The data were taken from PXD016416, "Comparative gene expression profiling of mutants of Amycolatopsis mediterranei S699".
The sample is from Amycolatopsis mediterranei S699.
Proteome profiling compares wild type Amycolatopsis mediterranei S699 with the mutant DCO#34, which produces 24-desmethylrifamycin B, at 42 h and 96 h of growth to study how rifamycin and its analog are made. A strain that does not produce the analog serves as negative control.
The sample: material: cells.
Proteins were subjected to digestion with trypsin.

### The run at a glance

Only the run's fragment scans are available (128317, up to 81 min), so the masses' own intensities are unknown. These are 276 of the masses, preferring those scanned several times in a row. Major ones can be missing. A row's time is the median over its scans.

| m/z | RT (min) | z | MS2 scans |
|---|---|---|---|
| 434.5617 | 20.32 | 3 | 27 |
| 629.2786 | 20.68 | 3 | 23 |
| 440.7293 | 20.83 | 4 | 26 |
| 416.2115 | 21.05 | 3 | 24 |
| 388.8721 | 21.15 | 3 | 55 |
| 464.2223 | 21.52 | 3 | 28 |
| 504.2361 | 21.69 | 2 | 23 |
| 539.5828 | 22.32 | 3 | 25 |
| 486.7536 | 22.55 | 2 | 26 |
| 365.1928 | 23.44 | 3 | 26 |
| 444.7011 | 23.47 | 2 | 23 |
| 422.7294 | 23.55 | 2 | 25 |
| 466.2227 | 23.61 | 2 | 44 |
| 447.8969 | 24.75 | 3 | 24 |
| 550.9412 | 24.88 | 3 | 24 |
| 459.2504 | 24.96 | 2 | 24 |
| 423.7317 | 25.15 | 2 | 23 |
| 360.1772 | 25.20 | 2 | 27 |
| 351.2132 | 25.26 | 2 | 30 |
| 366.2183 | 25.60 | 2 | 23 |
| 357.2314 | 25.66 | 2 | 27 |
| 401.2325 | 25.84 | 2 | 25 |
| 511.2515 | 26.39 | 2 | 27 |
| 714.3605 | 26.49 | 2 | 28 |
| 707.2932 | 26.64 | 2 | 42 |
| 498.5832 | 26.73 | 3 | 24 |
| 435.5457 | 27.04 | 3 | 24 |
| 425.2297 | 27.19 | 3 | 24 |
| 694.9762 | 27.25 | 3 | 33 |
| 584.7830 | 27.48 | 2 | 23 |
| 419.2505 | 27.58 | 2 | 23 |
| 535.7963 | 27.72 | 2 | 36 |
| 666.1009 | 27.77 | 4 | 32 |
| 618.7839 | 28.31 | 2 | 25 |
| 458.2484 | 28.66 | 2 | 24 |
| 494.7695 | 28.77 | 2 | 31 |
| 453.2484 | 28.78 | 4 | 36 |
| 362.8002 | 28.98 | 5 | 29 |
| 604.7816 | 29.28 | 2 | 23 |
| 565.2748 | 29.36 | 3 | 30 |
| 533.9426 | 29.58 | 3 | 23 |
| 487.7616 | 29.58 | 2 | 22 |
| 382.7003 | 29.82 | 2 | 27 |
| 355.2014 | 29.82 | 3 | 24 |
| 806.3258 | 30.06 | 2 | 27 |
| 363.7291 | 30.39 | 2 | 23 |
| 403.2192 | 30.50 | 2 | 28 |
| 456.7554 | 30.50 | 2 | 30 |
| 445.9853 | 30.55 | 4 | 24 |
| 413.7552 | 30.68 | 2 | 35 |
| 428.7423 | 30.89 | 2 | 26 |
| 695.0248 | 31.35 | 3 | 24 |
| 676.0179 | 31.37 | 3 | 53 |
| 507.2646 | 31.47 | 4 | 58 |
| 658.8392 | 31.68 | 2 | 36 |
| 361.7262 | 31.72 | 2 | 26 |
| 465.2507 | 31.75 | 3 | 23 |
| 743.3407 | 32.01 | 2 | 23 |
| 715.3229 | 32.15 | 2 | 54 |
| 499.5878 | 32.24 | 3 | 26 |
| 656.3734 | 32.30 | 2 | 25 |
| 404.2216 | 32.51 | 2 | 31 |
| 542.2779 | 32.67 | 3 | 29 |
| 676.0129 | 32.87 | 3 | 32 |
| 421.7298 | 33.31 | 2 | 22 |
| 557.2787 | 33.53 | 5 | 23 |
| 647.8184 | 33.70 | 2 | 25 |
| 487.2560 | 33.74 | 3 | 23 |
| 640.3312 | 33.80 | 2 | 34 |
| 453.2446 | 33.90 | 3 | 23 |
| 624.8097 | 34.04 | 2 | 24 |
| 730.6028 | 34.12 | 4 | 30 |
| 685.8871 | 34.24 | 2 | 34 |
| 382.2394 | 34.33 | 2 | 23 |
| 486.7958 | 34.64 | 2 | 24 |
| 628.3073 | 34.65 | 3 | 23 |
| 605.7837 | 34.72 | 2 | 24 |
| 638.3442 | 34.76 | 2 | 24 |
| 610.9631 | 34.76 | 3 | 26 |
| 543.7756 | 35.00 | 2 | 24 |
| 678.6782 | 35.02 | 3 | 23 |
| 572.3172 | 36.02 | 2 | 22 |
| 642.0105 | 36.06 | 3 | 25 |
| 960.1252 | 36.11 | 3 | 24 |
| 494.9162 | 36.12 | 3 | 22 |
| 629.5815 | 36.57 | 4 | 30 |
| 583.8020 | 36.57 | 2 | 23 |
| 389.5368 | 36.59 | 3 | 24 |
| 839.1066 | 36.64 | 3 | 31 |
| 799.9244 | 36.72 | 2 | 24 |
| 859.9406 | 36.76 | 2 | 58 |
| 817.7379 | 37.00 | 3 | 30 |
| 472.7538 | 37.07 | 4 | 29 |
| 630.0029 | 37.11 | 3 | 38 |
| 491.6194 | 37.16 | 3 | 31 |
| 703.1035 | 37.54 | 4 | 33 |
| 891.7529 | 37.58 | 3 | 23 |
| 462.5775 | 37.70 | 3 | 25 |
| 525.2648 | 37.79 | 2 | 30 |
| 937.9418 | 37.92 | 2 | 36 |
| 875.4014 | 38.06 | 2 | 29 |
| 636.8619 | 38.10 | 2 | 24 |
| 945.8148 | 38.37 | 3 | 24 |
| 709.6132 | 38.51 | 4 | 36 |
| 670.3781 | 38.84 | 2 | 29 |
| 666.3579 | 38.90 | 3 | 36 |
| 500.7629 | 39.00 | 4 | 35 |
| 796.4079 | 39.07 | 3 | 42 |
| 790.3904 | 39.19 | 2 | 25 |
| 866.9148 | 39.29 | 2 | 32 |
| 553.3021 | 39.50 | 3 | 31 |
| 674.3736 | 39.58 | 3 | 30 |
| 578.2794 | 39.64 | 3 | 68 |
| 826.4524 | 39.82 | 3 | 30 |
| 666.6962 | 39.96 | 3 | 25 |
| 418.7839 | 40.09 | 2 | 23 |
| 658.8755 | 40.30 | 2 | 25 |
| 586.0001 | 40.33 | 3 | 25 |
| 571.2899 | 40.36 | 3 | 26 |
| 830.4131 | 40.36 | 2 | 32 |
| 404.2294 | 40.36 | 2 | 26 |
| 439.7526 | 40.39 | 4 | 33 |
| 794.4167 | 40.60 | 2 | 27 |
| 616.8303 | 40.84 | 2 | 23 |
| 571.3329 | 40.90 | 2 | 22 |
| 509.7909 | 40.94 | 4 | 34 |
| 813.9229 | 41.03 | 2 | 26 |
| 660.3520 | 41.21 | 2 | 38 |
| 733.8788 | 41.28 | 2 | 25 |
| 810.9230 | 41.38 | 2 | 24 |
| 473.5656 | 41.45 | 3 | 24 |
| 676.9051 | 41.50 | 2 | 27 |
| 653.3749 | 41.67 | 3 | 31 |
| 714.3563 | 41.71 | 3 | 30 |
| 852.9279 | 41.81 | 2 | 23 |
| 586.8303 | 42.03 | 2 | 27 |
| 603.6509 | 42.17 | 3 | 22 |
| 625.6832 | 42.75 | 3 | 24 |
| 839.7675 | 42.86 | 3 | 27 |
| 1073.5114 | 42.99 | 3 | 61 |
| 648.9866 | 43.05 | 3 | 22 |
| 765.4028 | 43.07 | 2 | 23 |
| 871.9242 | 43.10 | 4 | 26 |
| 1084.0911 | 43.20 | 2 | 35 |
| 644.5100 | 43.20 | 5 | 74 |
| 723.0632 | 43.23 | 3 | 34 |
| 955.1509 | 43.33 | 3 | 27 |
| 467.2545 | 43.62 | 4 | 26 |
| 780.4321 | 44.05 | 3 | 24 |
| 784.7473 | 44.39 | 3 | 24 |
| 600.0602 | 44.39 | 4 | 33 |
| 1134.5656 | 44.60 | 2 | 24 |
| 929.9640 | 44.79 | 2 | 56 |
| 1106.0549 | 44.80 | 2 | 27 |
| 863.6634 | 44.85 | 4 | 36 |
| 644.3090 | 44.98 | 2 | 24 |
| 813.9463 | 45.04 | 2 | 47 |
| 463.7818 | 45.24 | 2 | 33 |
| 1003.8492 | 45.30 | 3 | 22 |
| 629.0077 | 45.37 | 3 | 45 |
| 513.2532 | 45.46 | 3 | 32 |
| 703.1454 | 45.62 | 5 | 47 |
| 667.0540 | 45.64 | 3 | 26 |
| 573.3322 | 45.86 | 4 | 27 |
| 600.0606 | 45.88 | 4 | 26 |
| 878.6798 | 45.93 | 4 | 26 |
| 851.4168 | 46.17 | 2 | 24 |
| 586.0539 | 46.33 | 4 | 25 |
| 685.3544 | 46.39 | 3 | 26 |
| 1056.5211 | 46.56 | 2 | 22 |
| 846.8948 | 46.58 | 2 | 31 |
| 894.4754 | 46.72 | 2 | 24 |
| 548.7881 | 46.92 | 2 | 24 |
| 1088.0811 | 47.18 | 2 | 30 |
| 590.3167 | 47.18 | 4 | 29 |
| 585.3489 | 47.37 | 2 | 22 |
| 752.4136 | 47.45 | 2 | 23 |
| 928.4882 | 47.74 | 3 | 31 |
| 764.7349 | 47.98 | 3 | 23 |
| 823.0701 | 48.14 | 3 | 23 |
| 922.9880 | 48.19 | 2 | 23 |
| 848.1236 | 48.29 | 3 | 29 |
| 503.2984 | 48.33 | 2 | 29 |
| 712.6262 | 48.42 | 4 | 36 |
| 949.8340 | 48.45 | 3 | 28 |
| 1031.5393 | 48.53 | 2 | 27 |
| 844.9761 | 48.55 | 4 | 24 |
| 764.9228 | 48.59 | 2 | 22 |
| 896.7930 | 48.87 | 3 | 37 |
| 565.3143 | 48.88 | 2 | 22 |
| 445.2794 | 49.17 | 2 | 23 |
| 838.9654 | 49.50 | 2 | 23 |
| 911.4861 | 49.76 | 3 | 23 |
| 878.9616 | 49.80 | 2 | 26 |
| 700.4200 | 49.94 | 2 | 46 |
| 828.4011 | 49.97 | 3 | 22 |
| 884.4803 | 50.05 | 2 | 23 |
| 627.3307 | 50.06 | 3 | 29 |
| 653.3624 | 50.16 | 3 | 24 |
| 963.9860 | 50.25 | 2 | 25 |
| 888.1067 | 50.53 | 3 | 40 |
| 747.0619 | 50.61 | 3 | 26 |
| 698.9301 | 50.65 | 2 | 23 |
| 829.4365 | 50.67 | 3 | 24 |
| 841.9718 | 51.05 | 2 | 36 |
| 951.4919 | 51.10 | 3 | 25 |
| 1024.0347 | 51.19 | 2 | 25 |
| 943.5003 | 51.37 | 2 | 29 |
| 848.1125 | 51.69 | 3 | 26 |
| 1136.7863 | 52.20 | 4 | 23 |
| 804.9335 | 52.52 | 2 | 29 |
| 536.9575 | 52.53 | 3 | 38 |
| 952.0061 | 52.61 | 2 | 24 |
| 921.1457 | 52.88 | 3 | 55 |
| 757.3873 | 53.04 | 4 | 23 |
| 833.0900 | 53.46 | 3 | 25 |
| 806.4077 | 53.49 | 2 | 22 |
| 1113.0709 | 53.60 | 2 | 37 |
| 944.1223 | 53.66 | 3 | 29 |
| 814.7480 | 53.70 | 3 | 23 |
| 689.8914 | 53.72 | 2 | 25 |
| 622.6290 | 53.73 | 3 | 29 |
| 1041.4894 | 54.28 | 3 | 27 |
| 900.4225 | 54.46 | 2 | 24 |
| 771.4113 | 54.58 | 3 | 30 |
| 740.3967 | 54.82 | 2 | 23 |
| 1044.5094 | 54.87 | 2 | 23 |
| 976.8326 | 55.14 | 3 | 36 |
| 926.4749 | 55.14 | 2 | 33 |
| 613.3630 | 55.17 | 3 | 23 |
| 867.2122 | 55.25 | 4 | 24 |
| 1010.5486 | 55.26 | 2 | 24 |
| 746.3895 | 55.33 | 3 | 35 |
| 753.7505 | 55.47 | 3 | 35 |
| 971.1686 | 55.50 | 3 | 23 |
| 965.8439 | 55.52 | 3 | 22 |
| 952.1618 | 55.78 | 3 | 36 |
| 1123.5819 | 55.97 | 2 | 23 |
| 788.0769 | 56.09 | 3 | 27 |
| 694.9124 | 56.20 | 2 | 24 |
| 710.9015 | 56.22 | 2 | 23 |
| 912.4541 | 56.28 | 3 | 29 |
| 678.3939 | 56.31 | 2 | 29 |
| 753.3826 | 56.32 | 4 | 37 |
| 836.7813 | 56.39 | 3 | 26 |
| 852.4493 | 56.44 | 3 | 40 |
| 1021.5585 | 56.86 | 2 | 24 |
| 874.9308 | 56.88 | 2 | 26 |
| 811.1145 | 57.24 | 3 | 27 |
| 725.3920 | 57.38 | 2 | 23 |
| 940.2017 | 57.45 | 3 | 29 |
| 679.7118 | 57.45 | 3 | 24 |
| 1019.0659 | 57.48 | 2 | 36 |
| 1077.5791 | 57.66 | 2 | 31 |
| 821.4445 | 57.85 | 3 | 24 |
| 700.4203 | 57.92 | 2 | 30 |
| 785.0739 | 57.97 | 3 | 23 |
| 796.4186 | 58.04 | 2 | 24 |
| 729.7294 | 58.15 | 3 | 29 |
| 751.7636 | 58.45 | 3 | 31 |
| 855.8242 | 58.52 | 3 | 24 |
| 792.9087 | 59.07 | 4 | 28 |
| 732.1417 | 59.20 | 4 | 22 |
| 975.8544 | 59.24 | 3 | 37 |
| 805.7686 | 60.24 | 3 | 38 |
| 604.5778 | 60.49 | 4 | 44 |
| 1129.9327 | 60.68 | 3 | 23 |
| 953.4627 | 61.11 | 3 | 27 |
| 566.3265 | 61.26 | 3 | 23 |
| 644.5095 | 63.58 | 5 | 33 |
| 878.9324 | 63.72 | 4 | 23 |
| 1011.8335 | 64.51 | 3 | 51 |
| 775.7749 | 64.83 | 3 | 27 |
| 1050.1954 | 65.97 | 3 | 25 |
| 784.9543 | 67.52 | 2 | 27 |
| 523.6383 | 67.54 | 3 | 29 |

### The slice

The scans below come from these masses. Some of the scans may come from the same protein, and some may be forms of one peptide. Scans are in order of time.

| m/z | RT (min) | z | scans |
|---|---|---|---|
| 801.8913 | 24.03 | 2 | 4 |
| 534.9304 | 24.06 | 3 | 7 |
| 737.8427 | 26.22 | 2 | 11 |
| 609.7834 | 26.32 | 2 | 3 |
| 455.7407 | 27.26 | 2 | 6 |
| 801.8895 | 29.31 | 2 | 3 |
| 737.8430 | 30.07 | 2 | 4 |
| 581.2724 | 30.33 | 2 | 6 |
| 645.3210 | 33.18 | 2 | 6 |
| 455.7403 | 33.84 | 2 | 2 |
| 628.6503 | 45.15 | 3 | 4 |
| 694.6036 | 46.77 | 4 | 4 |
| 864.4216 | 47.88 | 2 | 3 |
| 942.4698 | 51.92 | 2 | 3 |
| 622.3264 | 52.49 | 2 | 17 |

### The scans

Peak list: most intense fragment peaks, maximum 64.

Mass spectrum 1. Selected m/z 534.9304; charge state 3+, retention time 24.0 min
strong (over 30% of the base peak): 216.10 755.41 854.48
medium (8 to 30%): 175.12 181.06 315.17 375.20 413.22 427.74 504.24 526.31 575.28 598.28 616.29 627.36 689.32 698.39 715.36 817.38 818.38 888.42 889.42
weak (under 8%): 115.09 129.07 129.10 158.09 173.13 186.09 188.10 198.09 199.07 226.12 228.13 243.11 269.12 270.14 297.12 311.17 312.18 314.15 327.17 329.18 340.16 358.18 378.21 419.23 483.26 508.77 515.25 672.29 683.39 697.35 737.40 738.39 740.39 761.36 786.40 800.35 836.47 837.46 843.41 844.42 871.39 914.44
Proposed peptide: KEAGETVAGANAEAER (prob. 0.99)
Matched peaks: 175.12 = y1 | 504.24 = y4 | 689.32 = y6 | 375.20 = y3 | 616.29 = b6 | 817.38 = y8 | 575.28 = y5 | 598.28 = b6-H2O | 715.36 = b7 | 888.42 = y9 | 800.35 = y8-NH3 | 515.25 = b5 | 844.42 = b9 isotope | 843.41 = b9 | 672.29 = y6-NH3 | 158.09 = y1-NH3 | 871.39 = y9-NH3 | 786.40 = b8 | 188.10 = y3^2+ | 329.18 = b3 | 697.35 = b7-H2O | 311.17 = b3-H2O | 914.44 = b10 | 243.11 = int(GAN) | 314.15 = int(AGAN) | 228.13 = int(VAG) | 358.18 = y3-NH3
Likely interfering peptide: SQVGATITHR, 2+, precursor 535.29. Ions: 216.10 = b2 | 312.18 = y2 | 315.17 = b3 | 413.22 = y3 | 627.36 = y5 | 698.39 = y6 | 755.41 = y7 | 854.48 = y8

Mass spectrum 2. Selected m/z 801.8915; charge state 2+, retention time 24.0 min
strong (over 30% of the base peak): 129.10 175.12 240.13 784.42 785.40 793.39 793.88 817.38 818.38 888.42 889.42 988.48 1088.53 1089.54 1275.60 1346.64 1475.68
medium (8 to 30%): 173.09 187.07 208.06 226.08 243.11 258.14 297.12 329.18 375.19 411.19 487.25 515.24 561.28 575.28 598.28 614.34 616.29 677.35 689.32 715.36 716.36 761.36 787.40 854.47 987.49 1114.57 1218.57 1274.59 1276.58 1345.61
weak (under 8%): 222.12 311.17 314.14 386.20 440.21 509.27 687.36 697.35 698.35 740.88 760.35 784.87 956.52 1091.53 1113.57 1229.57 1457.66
The same neutral mass as scan 1, in a different charge state and at about the same time. Shared peaks include scan 1's b6, b7, y1, y3, y5, y6, y8 and y9.
Proposed peptide: KEAGETVAGANAEAER (prob. 0.99)
Matched peaks: 888.42 = y9 | 817.38 = y8 | 240.13 = b2-H2O | 793.39 = parent-NH3^2+ | 175.12 = y1 | 1088.53 = y11 | 987.49 = y10 | 515.24 = b5 | 329.18 = b3 | 258.14 = b2 | 375.19 = y3 | 1345.61 = y14 | 689.32 = y6 | 616.29 = b6 | 715.36 = b7 | 1274.59 = y13 | 487.25 = a5 | 575.28 = y5 | 243.11 = int(GAN) | 598.28 = b6-H2O | 311.17 = b3-H2O | 697.35 = b7-H2O | 760.35 = y7 | 687.36 = a7 | 386.20 = b4 | 314.14 = int(AGAN) | 1457.66 = y15-NH3

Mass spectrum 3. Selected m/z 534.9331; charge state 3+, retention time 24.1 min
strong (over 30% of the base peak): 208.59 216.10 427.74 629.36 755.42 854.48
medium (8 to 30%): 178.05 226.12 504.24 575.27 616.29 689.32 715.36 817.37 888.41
Same precursor as scan 1 and at about the same time. Shared peaks include that scan's b6, b7, y4, y5, y6, y8 and y9.
Proposed peptide: KEAGETVAGANAEAER (prob. 0.90)
Matched peaks: 616.29 = b6 | 888.41 = y9 | 575.27 = y5 | 504.24 = y4 | 689.32 = y6 | 817.37 = y8 | 715.36 = b7

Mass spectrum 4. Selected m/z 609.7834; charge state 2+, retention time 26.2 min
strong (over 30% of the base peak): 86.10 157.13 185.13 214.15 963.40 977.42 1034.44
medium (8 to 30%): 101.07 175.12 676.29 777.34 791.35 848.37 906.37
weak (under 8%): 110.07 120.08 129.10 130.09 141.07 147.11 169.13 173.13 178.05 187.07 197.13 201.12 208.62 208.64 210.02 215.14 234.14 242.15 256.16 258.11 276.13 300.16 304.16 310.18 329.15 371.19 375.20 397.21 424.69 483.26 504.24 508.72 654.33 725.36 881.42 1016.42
Proposed peptide: AIADATD(cam)EAER (prob. 0.75)
Matched peaks: 157.13 = a2 | 1034.44 = y9 | 86.10 = immonium L/I | 185.13 = b2 | 963.40 = y8 | 777.34 = y6 | 848.37 = y7 | 676.29 = y5 | 175.12 = y1 | 504.24 = y4 | 508.72 = y9-H2O^2+ | 258.11 = int(ADA) | 187.07 = int(AD) | 256.16 = b3 | 1016.42 = y9-H2O | 300.16 = int(IAD) | 375.20 = y3 | 304.16 = y2 | 371.19 = b4 | 424.69 = y7^2+

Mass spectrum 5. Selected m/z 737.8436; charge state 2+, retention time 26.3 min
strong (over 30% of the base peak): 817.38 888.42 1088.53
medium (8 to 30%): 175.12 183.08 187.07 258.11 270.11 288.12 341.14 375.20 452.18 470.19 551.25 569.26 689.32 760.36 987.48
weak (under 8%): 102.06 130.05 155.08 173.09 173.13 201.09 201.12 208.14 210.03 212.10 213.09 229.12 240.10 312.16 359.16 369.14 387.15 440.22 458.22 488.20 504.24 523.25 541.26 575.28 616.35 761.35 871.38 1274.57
Compared with scan 2, this peptide measures about 128.10 Da lighter. Shared peaks include scan 2's y3, y5, y6, y7, y8, y9, y10 and y11. Moved by the same mass: that scan's b3 to 201.09 (b2 here), b4 to 258.11 (b3 here), b5 to 387.15 (b4 here), b6 to 488.20 (b5 here).
Proposed peptide: EAGETVAGANAEAER (prob. 0.99)
Matched peaks: 888.42 = y9 | 817.38 = y8 | 1088.53 = y11 | 987.48 = y10 | 187.07 = int(GE) | 470.19 = b5-H2O | 288.12 = int(GET) | 760.36 = y7 | 689.32 = y6 | 375.20 = y3 | 569.26 = b6-H2O | 270.11 = int(GET-H2O) | 175.12 = y1 | 258.11 = b3 | 183.08 = b2-H2O | 102.06 = a1 | 575.28 = y5 | 387.15 = b4 | 173.09 = a2 | 369.14 = b4-H2O | 201.09 = b2 | 201.12 = int(TV) | 359.16 = a4 | 504.24 = y4 | 173.13 = int(TV-CO) | 488.20 = b5 | 240.10 = b3-H2O

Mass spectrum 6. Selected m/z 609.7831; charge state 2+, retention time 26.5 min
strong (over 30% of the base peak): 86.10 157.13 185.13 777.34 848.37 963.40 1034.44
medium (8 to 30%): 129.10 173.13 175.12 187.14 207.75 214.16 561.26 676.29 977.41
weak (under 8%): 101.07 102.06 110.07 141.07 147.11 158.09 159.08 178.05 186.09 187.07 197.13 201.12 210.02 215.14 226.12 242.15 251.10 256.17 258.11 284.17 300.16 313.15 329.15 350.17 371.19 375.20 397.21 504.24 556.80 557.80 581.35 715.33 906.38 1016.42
Proposed peptide: AIADATDE(cam)AER (prob. 0.50) / AIADATD(cam)EAER (prob. 0.20)
Matched peaks, taking the likeliest candidate: 157.13 = a2 | 1034.44 = y9 | 185.13 = b2 | 86.10 = immonium L/I | 963.40 = y8 | 848.37 = y7 | 777.34 = y6 | 676.29 = y5 | 561.26 = y4 | 175.12 = y1 | 256.17 = b3 | 258.11 = int(E(cam)A) | 187.07 = int(AD) | 1016.42 = y9-H2O | 159.08 = int(AD-CO) | 371.19 = b4 | 375.20 = y3 | 300.16 = int(IAD) | 158.09 = y1-NH3 | 102.06 = immonium E

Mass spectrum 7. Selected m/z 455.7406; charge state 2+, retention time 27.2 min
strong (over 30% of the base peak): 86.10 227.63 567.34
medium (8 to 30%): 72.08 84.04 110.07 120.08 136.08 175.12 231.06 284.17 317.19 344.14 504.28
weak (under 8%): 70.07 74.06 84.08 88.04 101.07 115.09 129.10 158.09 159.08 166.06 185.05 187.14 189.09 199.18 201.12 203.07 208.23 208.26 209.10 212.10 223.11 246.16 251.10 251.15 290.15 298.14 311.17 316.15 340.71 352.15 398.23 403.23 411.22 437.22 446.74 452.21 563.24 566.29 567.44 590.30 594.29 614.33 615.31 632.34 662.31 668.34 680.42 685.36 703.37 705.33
Proposed peptide: DDLIHAAR (prob. 0.99)
Matched peaks: 86.10 = immonium L/I | 567.34 = y5 | 227.63 = y4^2+ | 317.19 = y3 | 175.12 = y1 | 344.14 = b3 | 231.06 = b2 | 110.07 = immonium H | 284.17 = y5^2+ | 316.15 = a3 | 680.42 = y6 | 340.71 = y6^2+ | 203.07 = a2 | 398.23 = y7^2+ | 246.16 = y2 | 437.22 = y4-NH3 | 209.10 = int(HA) | 88.04 = a1 | 251.15 = int(IH) | 158.09 = y1-NH3 | 446.74 = parent-H2O^2+ | 594.29 = b5 | 566.29 = a5

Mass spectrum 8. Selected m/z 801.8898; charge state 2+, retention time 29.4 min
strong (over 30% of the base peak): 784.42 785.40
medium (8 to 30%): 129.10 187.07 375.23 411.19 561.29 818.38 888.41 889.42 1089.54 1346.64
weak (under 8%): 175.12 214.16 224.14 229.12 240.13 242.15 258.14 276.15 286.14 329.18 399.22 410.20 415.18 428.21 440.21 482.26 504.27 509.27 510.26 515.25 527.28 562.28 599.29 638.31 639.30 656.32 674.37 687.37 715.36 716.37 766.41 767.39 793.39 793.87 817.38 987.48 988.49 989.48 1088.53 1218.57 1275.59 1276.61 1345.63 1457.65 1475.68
Same precursor as scan 2, but 5 min later. Recurring here: scan 2's b5, b7, y1, y8, y9, y10, y11 and y14.
Proposed peptide: KEAGETVAGANAEAER (prob. 0.90)
Matched peaks: 888.41 = y9 | 240.13 = b2-H2O | 817.38 = y8 | 258.14 = b2 | 793.39 = parent-NH3^2+ | 175.12 = y1 | 987.48 = y10 | 1088.53 = y11 | 515.25 = b5 | 329.18 = b3 | 1345.63 = y14 | 715.36 = b7 | 1457.65 = y15-NH3

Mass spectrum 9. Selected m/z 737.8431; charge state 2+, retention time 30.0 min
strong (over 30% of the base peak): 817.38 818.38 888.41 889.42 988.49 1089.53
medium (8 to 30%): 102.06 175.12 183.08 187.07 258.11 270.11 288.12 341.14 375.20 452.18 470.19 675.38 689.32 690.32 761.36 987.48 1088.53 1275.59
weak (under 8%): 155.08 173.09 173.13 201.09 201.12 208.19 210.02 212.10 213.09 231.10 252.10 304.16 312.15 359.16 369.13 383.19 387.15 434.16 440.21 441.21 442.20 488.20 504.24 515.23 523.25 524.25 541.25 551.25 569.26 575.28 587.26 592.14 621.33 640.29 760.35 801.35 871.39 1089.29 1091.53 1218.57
Same precursor as scan 5, but 4 min later. Shared peaks include scan 5's y4, y5, y6, y7, y8, y9, y10 and y11.
Proposed peptide: EAGETVAGANAEAER (prob. 0.99)
Matched peaks: 888.41 = y9 | 817.38 = y8 | 470.19 = b5-H2O | 987.48 = y10 | 1088.53 = y11 | 270.11 = int(GET-H2O) | 288.12 = int(GET) | 258.11 = b3 | 175.12 = y1 | 183.08 = b2-H2O | 689.32 = y6 | 102.06 = a1 | 375.20 = y3 | 201.09 = b2 | 569.26 = b6-H2O | 760.35 = y7 | 173.09 = a2 | 359.16 = a4 | 387.15 = b4 | 575.28 = y5 | 488.20 = b5 | 504.24 = y4 | 640.29 = b7-H2O | 871.39 = y9-NH3 | 304.16 = y2 | 587.26 = b6

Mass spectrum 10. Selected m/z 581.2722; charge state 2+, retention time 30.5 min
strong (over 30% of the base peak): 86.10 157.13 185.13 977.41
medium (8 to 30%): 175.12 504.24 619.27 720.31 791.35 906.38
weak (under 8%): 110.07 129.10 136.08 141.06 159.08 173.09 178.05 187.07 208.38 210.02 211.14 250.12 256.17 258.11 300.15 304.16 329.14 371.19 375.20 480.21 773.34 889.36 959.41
Proposed peptide: AIADATDEAER (prob. 0.99)
Matched peaks: 157.13 = a2 | 977.41 = y9 | 185.13 = b2 | 86.10 = immonium L/I | 791.35 = y7 | 906.38 = y8 | 720.31 = y6 | 504.24 = y4 | 619.27 = y5 | 175.12 = y1 | 256.17 = b3 | 375.20 = y3 | 187.07 = int(AD) | 258.11 = int(ADA) | 959.41 = y9-H2O | 371.19 = b4 | 159.08 = int(AD-CO) | 773.34 = y7-H2O | 889.36 = y8-NH3 | 300.15 = int(IAD) | 173.09 = int(AT) | 480.21 = y9-H2O^2+ | 304.16 = y2

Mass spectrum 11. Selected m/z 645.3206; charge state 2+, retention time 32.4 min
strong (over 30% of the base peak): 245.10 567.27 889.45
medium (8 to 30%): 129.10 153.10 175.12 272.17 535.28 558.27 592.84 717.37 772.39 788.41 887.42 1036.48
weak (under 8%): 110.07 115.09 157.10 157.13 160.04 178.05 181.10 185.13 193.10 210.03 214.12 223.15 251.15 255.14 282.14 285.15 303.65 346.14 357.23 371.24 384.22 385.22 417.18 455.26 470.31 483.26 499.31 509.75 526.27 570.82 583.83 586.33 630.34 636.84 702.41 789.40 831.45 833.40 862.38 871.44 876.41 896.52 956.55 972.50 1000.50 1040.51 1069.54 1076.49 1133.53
Proposed peptide: GVPM(ox)TASC(cam)VVPR (prob. 0.99)
Matched peaks: 567.27 = y10^2+ | 889.45 = y8 | 245.10 = int(PM(ox)) | 535.28 = y10-CH4SO^2+ | 558.27 = y10-H2O^2+ | 272.17 = y2 | 788.41 = y7 | 717.37 = y6 | 129.10 = a2 | 175.12 = y1 | 1036.48 = y9 | 630.34 = y5 | 346.14 = int(PM(ox)T) | 371.24 = y3 | 1069.54 = y10-CH4SO | 417.18 = int(PM(ox)TA) | 871.44 = y8-H2O | 1133.53 = y10 | 255.14 = y2-NH3 | 157.10 = b2 | 509.75 = y9-H2O^2+ | 470.31 = y4

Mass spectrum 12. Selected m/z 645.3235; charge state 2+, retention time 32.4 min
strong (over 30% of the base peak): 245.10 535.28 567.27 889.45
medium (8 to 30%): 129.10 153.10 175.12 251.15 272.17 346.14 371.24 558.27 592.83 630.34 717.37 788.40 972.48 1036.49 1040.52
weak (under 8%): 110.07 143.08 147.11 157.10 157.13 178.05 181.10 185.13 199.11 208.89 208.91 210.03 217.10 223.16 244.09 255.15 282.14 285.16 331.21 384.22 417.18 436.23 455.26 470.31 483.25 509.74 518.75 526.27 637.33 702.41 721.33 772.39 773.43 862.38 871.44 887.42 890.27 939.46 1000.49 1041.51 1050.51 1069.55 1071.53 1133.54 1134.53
Same precursor as scan 11 and at about the same time. The peaks in common include that scan's y4, y5, y6, y7, y8, y9, y10 and y10^2+.
Proposed peptide: GVPM(ox)TASC(cam)VVPR (prob. 0.99)
Matched peaks: 567.27 = y10^2+ | 889.45 = y8 | 245.10 = int(PM(ox)) | 535.28 = y10-CH4SO^2+ | 272.17 = y2 | 717.37 = y6 | 558.27 = y10-H2O^2+ | 129.10 = a2 | 788.40 = y7 | 175.12 = y1 | 1036.49 = y9 | 346.14 = int(PM(ox)T) | 630.34 = y5 | 371.24 = y3 | 1069.55 = y10-CH4SO | 871.44 = y8-H2O | 1133.54 = y10 | 417.18 = int(PM(ox)TA) | 217.10 = int(PM(ox)-CO) | 436.23 = y8-H2O^2+ | 509.74 = y9-H2O^2+ | 470.31 = y4 | 518.75 = y9^2+ | 255.15 = y2-NH3 | 157.10 = b2

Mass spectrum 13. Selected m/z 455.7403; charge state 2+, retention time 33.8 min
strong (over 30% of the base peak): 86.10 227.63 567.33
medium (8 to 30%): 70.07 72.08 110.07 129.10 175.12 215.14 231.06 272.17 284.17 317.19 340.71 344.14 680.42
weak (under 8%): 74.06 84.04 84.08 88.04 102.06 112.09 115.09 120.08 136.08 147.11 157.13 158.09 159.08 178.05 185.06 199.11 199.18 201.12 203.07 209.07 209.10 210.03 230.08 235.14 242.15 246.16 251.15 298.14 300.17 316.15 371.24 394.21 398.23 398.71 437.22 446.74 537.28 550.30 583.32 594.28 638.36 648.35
The same precursor as scan 7, but 7 min later. Shared peaks include that scan's y2, y3, y4^2+, y5, y5^2+, y6, y6^2+ and y7^2+.
Proposed peptide: DDLIHAAR (prob. 0.99)
Matched peaks: 86.10 = immonium L/I | 567.33 = y5 | 227.63 = y4^2+ | 317.19 = y3 | 344.14 = b3 | 175.12 = y1 | 231.06 = b2 | 110.07 = immonium H | 284.17 = y5^2+ | 340.71 = y6^2+ | 680.42 = y6 | 316.15 = a3 | 203.07 = a2 | 246.16 = y2 | 209.10 = int(HA) | 437.22 = y4-NH3 | 398.23 = y7^2+ | 251.15 = int(IH) | 88.04 = a1 | 446.74 = parent-H2O^2+ | 158.09 = y1-NH3 | 594.28 = b5 | 300.17 = y3-NH3 | 112.09 = immonium R-NH3

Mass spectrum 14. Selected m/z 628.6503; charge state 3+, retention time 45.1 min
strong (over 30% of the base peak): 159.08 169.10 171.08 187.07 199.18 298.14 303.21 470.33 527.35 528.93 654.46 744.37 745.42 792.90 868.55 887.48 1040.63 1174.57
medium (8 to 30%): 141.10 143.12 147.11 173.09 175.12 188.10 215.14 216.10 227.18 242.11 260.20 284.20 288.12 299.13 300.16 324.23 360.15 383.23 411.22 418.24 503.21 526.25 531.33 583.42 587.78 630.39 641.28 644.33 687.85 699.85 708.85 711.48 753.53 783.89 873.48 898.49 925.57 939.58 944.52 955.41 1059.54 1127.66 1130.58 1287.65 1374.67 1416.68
Proposed peptide: DALPAEIDDAQDVLDKR (prob. 0.99)
Matched peaks: 792.90 = y14^2+ | 187.07 = b2 | 303.21 = y2 | 298.14 = int(PAE) | 1174.57 = y10 | 528.93 = y14^3+ | 159.08 = a2 | 744.37 = y13^2+ | 169.10 = int(PA) | 745.42 = y6 | 1059.54 = y9 | 708.85 = y12^2+ | 141.10 = int(PA-CO) | 944.52 = y8 | 531.33 = y4 | 630.39 = y5 | 641.28 = int(PAEIDD) | 175.12 = y1 | 644.33 = y11^2+ | 1287.65 = y11 | 873.48 = y7 | 411.22 = int(LPAE) | 418.24 = y3 | 300.16 = b3 | 526.25 = int(PAEID) | 587.78 = y10^2+ | 699.85 = y12-H2O^2+ | 783.89 = y14-H2O^2+

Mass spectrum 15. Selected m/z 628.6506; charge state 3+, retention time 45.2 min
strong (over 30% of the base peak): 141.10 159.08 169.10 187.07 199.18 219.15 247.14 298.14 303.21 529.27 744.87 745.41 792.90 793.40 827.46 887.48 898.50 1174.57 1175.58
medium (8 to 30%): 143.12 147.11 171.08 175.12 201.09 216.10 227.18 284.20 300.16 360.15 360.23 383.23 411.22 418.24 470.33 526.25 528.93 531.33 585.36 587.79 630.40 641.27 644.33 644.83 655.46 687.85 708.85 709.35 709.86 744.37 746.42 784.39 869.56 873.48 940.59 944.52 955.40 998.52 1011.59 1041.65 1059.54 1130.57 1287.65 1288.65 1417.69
The same precursor as scan 14 and at about the same time. The peaks in common include scan 14's y10, y10^2+, y11, y11^2+, y12^2+, y13^2+, y14^2+ and y14^3+.
Proposed peptide: DALPAEIDDAQDVLDKR (prob. 0.99)
Matched peaks: 303.21 = y2 | 187.07 = b2 | 298.14 = int(PAE) | 159.08 = a2 | 792.90 = y14^2+ | 1175.58 = y10 isotope | 1174.57 = y10 | 175.12 = y1 | 709.35 = y12^2+ isotope | 531.33 = y4 | 944.52 = y8 | 641.27 = int(PAEIDD) | 744.37 = y13^2+ | 630.40 = y5 | 300.16 = b3 | 418.24 = y3 | 526.25 = int(PAEID) | 708.85 = y12^2+ | 1059.54 = y9 | 873.48 = y7 | 1288.65 = y11 isotope | 644.83 = y11^2+ isotope | 644.33 = y11^2+ | 528.93 = y14^3+ | 1287.65 = y11 | 784.39 = y14-NH3^2+ | 587.79 = y10^2+

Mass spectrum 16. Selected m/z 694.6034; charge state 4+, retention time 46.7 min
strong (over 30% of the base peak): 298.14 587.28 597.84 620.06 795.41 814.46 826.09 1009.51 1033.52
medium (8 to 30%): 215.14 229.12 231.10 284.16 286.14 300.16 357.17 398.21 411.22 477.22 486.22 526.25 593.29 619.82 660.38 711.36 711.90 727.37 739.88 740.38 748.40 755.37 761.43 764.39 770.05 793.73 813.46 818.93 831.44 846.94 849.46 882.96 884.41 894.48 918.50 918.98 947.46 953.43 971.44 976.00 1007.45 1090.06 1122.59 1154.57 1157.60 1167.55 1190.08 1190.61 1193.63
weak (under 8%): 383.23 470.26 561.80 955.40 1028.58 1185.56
Compared with scan 15, the neutral mass is about 891.45 Da heavier. Recurring here: that scan's b3. Moved by the same mass, divided by the ion's charge: that scan's y10^2+ to 1033.52 (y18^2+ here), y11^2+ to 1090.06 (y19^2+ here), y12^2+ to 1154.57 (y20^2+ here), y13^2+ to 1190.08 (y21^2+ here), y14^3+ to 826.09 (y22^3+ here).
Proposed peptide: DALPAEIDDAQDVLDKRDDLIHAAR (prob. 0.99)
Matched peaks: 1033.52 = y18^2+ | 826.09 = y22^3+ | 298.14 = int(PAE) | 620.06 = y22^4+ isotope | 597.84 = y10^2+ | 619.82 = y22^4+ | 1090.06 = y19^2+ | 818.93 = y14^2+ | 300.16 = b3 | 761.43 = y13^2+ | 918.50 = y16^2+ | 711.90 = y12^2+ | 976.00 = y17^2+ | 1154.57 = y20^2+ | 770.05 = y20^3+ | 793.73 = y21^3+ | 1190.08 = y21^2+ | 411.22 = int(LPAE) | 882.96 = y15^2+ | 526.25 = int(PAEID)
Likely interfering peptide: RTEAEPAESLTIGDLAIDVPGHEVTR, 4+, precursor 694.86. Ions: 587.28 = b5 | 755.37 = b7 | 795.41 = y7 | 884.41 = b8 | 894.48 = y8 | 971.44 = b9 | 1009.51 = y9 | 1122.59 = y10 | 1193.63 = y11

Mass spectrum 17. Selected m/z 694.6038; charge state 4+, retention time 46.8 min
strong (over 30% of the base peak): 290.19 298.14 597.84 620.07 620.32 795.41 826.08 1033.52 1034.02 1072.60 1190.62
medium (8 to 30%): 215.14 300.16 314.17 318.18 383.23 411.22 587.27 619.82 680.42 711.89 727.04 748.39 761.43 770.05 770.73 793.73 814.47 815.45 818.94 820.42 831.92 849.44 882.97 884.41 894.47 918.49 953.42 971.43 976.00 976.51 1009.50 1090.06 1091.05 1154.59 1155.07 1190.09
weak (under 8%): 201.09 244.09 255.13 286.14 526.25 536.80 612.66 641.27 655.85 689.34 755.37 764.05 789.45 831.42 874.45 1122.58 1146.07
Same precursor as scan 16 and at about the same time. Recurring here: that scan's y17^2+, y18^2+, y19^2+, y20^3+, y21^2+, y21^3+, y22^3+ and y22^4+.
Proposed peptide: DALPAEIDDAQDVLDKRDDLIHAAR (prob. 0.99)
Matched peaks: 1034.02 = y18^2+ isotope | 597.84 = y10^2+ | 298.14 = int(PAE) | 620.32 = y22^4+ 2nd isotope | 620.07 = y22^4+ isotope | 1033.52 = y18^2+ | 826.08 = y22^3+ | 918.49 = y16^2+ | 818.94 = y14^2+ | 1090.06 = y19^2+ | 976.51 = y17^2+ isotope | 619.82 = y22^4+ | 300.16 = b3 | 882.97 = y15^2+ | 761.43 = y13^2+ | 711.89 = y12^2+ | 793.73 = y21^3+ | 976.00 = y17^2+ | 411.22 = int(LPAE) | 1190.09 = y21^2+ | 770.05 = y20^3+ | 727.04 = y19^3+ | 680.42 = y6 | 314.17 = int(AEI) | 1146.07 = y20-NH3^2+ | 641.27 = int(PAEIDD) | 612.66 = y16^3+ | 689.34 = y18^3+ | 874.45 = y15-NH3^2+ | 526.25 = int(PAEID)
Likely interfering peptide: RTEAEPAESLTIGDLAIDVPGHEVTR, 4+, precursor 694.86. Ions: 587.27 = b5 | 755.37 = b7 | 795.41 = y7 | 884.41 = b8 | 894.47 = y8 | 1009.50 = y9

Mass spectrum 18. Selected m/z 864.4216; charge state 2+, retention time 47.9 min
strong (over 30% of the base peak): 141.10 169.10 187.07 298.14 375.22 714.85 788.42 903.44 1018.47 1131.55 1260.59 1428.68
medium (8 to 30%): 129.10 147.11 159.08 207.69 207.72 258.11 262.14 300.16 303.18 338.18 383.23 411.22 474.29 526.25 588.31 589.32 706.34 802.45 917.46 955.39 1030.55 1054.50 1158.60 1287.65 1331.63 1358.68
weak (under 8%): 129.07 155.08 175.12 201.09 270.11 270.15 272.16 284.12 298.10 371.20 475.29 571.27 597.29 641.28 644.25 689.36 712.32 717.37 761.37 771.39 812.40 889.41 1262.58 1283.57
Relative to scan 14, this peptide measures about 156.10 Da lighter. Shared peaks include scan 14's b2 and b3. Shifted by that mass: that scan's y2 to 147.11 (y1 here), y3 to 262.14 (y2 here), y4 to 375.22 (y3 here), y5 to 474.29 (y4 here), y6 to 589.32 (y5 here).
Proposed peptide: DALPAEIDDAQDVLDK (prob. 0.99)
Matched peaks: 714.85 = y13^2+ | 298.14 = int(PAE) | 1018.47 = y9 | 187.07 = b2 | 1428.68 = y13 | 1131.55 = y10 | 169.10 = int(PA) | 1260.59 = y11 | 141.10 = int(PA-CO) | 903.44 = y8 | 788.42 = y7 | 375.22 = y3 | 411.22 = int(LPAE) | 262.14 = y2 | 526.25 = int(PAEID) | 1331.63 = y12 | 300.16 = b3 | 159.08 = a2 | 589.32 = y5 | 474.29 = y4 | 147.11 = y1 | 129.10 = y1-H2O | 706.34 = y13-NH3^2+ | 201.09 = int(AE) | 597.29 = b6 | 641.28 = int(PAEIDD) | 771.39 = y14^2+ | 272.16 = a3 | 717.37 = y6
Likely interfering peptide: GAELAEQLDLTGLDQR, 2+, precursor 864.94. Ions: 129.07 = b2 | 175.12 = y1 | 258.11 = b3 | 303.18 = y2 | 371.20 = b4 | 571.27 = b6 | 588.31 = y5 | 689.36 = y6 | 802.45 = y7 | 1030.55 = y9 | 1287.65 = y11

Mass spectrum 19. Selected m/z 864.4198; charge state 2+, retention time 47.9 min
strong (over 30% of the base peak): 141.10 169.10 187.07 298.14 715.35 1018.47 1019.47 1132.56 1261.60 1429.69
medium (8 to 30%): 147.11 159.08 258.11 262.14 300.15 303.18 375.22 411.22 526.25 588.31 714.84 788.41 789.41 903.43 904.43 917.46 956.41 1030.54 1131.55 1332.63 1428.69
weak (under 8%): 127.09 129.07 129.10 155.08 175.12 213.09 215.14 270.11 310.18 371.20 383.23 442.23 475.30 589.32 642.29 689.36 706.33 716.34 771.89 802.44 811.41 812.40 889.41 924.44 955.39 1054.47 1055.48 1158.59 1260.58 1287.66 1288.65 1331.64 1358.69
The same precursor as scan 18 and at about the same time. Recurring here: scan 18's y7, y8, y9, y10, y11, y12, y13 and y13^2+.
Proposed peptide: DALPAEIDDAQDVLDK (prob. 0.99)
Matched peaks: 298.14 = int(PAE) | 187.07 = b2 | 1018.47 = y9 | 375.22 = y3 | 1131.55 = y10 | 262.14 = y2 | 159.08 = a2 | 714.84 = y13^2+ | 411.22 = int(LPAE) | 526.25 = int(PAEID) | 147.11 = y1 | 903.43 = y8 | 300.15 = b3 | 788.41 = y7 | 1428.69 = y13 | 1260.58 = y11 | 589.32 = y5 | 706.33 = y13-NH3^2+ | 129.10 = y1-H2O | 1331.64 = y12
Likely interfering peptide: GAELAEQLDLTGLDQR, 2+, precursor 864.94. Ions: 129.07 = b2 | 175.12 = y1 | 258.11 = b3 | 303.18 = y2 | 442.23 = b5 | 588.31 = y5 | 689.36 = y6 | 802.44 = y7 | 1358.69 = y12

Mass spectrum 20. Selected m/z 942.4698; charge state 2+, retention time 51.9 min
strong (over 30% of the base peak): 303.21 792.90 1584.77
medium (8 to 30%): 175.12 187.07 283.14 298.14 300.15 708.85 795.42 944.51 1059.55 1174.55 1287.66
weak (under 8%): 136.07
Same neutral mass as scan 14, in a different charge state, but 7 min later. Shared peaks include scan 14's y1, y2, y8, y9, y10, y11, y12^2+ and y14^2+.
Proposed peptide: DALPAEIDDAQDVLDKR (prob. 0.99)
Matched peaks: 792.90 = y14^2+ | 1584.77 = y14 | 303.21 = y2 | 1174.55 = y10 | 298.14 = int(PAE) | 187.07 = b2 | 1287.66 = y11 | 1059.55 = y9 | 175.12 = y1 | 708.85 = y12^2+ | 300.15 = b3 | 944.51 = y8

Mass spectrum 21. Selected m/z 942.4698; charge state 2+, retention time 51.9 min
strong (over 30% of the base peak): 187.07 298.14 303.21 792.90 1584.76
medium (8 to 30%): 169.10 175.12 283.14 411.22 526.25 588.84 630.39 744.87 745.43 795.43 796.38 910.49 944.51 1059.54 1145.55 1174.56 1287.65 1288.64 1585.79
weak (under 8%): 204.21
Same precursor as scan 20 and at about the same time. Recurring here: that scan's b2, y1, y2, y8, y9, y10, y11 and y14^2+.
Proposed peptide: DALPAEIDDAQDVLDKR (prob. 0.99)
Matched peaks: 792.90 = y14^2+ | 303.21 = y2 | 298.14 = int(PAE) | 187.07 = b2 | 1174.56 = y10 | 944.51 = y8 | 1287.65 = y11 | 411.22 = int(LPAE) | 1059.54 = y9 | 169.10 = int(PA) | 175.12 = y1 | 630.39 = y5 | 745.43 = y6 | 526.25 = int(PAEID)

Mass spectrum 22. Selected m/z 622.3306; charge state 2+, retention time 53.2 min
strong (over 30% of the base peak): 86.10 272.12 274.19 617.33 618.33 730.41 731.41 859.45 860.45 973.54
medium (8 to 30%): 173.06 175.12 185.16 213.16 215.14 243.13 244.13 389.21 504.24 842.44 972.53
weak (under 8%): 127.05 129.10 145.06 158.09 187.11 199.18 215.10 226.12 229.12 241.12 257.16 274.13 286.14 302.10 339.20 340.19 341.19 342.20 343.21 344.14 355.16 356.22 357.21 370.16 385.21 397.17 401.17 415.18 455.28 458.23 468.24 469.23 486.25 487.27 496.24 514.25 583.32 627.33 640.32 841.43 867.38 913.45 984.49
Proposed peptide: GDVLELLDDVR (prob. 0.99)
Matched peaks: 274.19 = y2 | 272.12 = b3 | 730.41 = y6 | 859.45 = y7 | 617.33 = y5 | 86.10 = immonium L/I | 175.12 = y1 | 504.24 = y4 | 243.13 = int(LE) | 389.21 = y3 | 244.13 = a3 | 972.53 = y8 | 215.14 = int(LE-CO) | 185.16 = int(VL-CO) | 213.16 = int(VL) | 173.06 = b2 | 357.21 = a4 | 514.25 = b5 | 385.21 = b4 | 486.25 = a5 | 187.11 = int(DV-CO) | 356.22 = int(LEL) | 344.14 = int(LDD) | 627.33 = b6 | 342.20 = int(VLE) | 257.16 = y2-NH3 | 229.12 = int(LD) | 145.06 = a2 | 455.28 = int(VLEL) | 496.24 = b5-H2O | 158.09 = y1-NH3 | 215.10 = int(DV)

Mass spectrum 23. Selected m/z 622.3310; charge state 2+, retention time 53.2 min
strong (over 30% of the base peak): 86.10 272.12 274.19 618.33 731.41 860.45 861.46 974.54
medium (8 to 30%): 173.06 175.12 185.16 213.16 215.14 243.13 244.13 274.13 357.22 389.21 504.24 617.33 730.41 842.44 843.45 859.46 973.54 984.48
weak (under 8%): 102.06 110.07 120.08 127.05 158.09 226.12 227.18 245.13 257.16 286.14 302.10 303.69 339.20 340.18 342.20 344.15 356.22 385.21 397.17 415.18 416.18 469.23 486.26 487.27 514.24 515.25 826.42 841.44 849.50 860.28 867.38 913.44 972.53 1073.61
The same precursor as scan 22 and at about the same time. The peaks in common include scan 22's y1, y2, y3, y4, y5, y6, y7 and y8.
Proposed peptide: GDVLELLDDVR (prob. 0.99)
Matched peaks: 274.19 = y2 | 272.12 = b3 | 86.10 = immonium L/I | 730.41 = y6 | 617.33 = y5 | 243.13 = int(LE) | 175.12 = y1 | 859.46 = y7 | 389.21 = y3 | 504.24 = y4 | 215.14 = int(LE-CO) | 185.16 = int(VL-CO) | 213.16 = int(VL) | 173.06 = b2 | 385.21 = b4 | 342.20 = int(VLE) | 972.53 = y8 | 356.22 = int(LEL) | 841.44 = y7-H2O | 514.24 = b5 | 486.26 = a5 | 344.15 = int(LDD) | 257.16 = y2-NH3 | 102.06 = immonium E | 158.09 = y1-NH3 | 227.18 = int(LL)

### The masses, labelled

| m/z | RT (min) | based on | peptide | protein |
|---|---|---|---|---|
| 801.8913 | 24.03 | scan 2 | KEAGETVAGANAEAER | Cell division initiation protein (A0A9R0NTF3) |
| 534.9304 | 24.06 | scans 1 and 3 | KEAGETVAGANAEAER | Cell division initiation protein (A0A9R0NTF3) |
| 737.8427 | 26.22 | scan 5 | EAGETVAGANAEAER | Cell division initiation protein (A0A9R0NTF3) |
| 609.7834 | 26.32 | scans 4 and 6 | AIADATD(cam)EAER (uncertain) | Cell division initiation protein (A0A9R0NTF3), if the peptide is right |
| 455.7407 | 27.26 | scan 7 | DDLIHAAR | Cell division initiation protein (A0A9R0NTF3) |
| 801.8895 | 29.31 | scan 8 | KEAGETVAGANAEAER | Cell division initiation protein (A0A9R0NTF3) |
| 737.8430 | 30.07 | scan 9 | EAGETVAGANAEAER | Cell division initiation protein (A0A9R0NTF3) |
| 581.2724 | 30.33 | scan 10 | AIADATDEAER | Cell division initiation protein (A0A9R0NTF3) |
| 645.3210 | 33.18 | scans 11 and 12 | GVPM(ox)TASC(cam)VVPR | Cell division initiation protein (A0A9R0NTF3) |
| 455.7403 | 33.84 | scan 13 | DDLIHAAR | Cell division initiation protein (A0A9R0NTF3) |
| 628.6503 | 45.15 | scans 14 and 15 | DALPAEIDDAQDVLDKR | Cell division initiation protein (A0A9R0NTF3) |
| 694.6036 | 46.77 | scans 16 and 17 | DALPAEIDDAQDVLDKRDDLIHAAR | Cell division initiation protein (A0A9R0NTF3) |
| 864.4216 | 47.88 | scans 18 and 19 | DALPAEIDDAQDVLDK | Cell division initiation protein (A0A9R0NTF3) |
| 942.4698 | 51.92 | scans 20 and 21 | DALPAEIDDAQDVLDKR | Cell division initiation protein (A0A9R0NTF3) |
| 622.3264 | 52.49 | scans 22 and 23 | GDVLELLDDVR | Cell division initiation protein (A0A9R0NTF3) |

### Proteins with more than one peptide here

- Scans 1, 2, 3, 5, 7, 8, 9, 10, 11, 12, 13, 14, 15, 16, 17, 18, 19, 20, 21, 22 and 23: 9 peptides of Cell division initiation protein (RAM_09100, A0A9R0NTF3). These scans cover residues 20-94 of its 242 residues. Scans 4 and 6 may belong here too.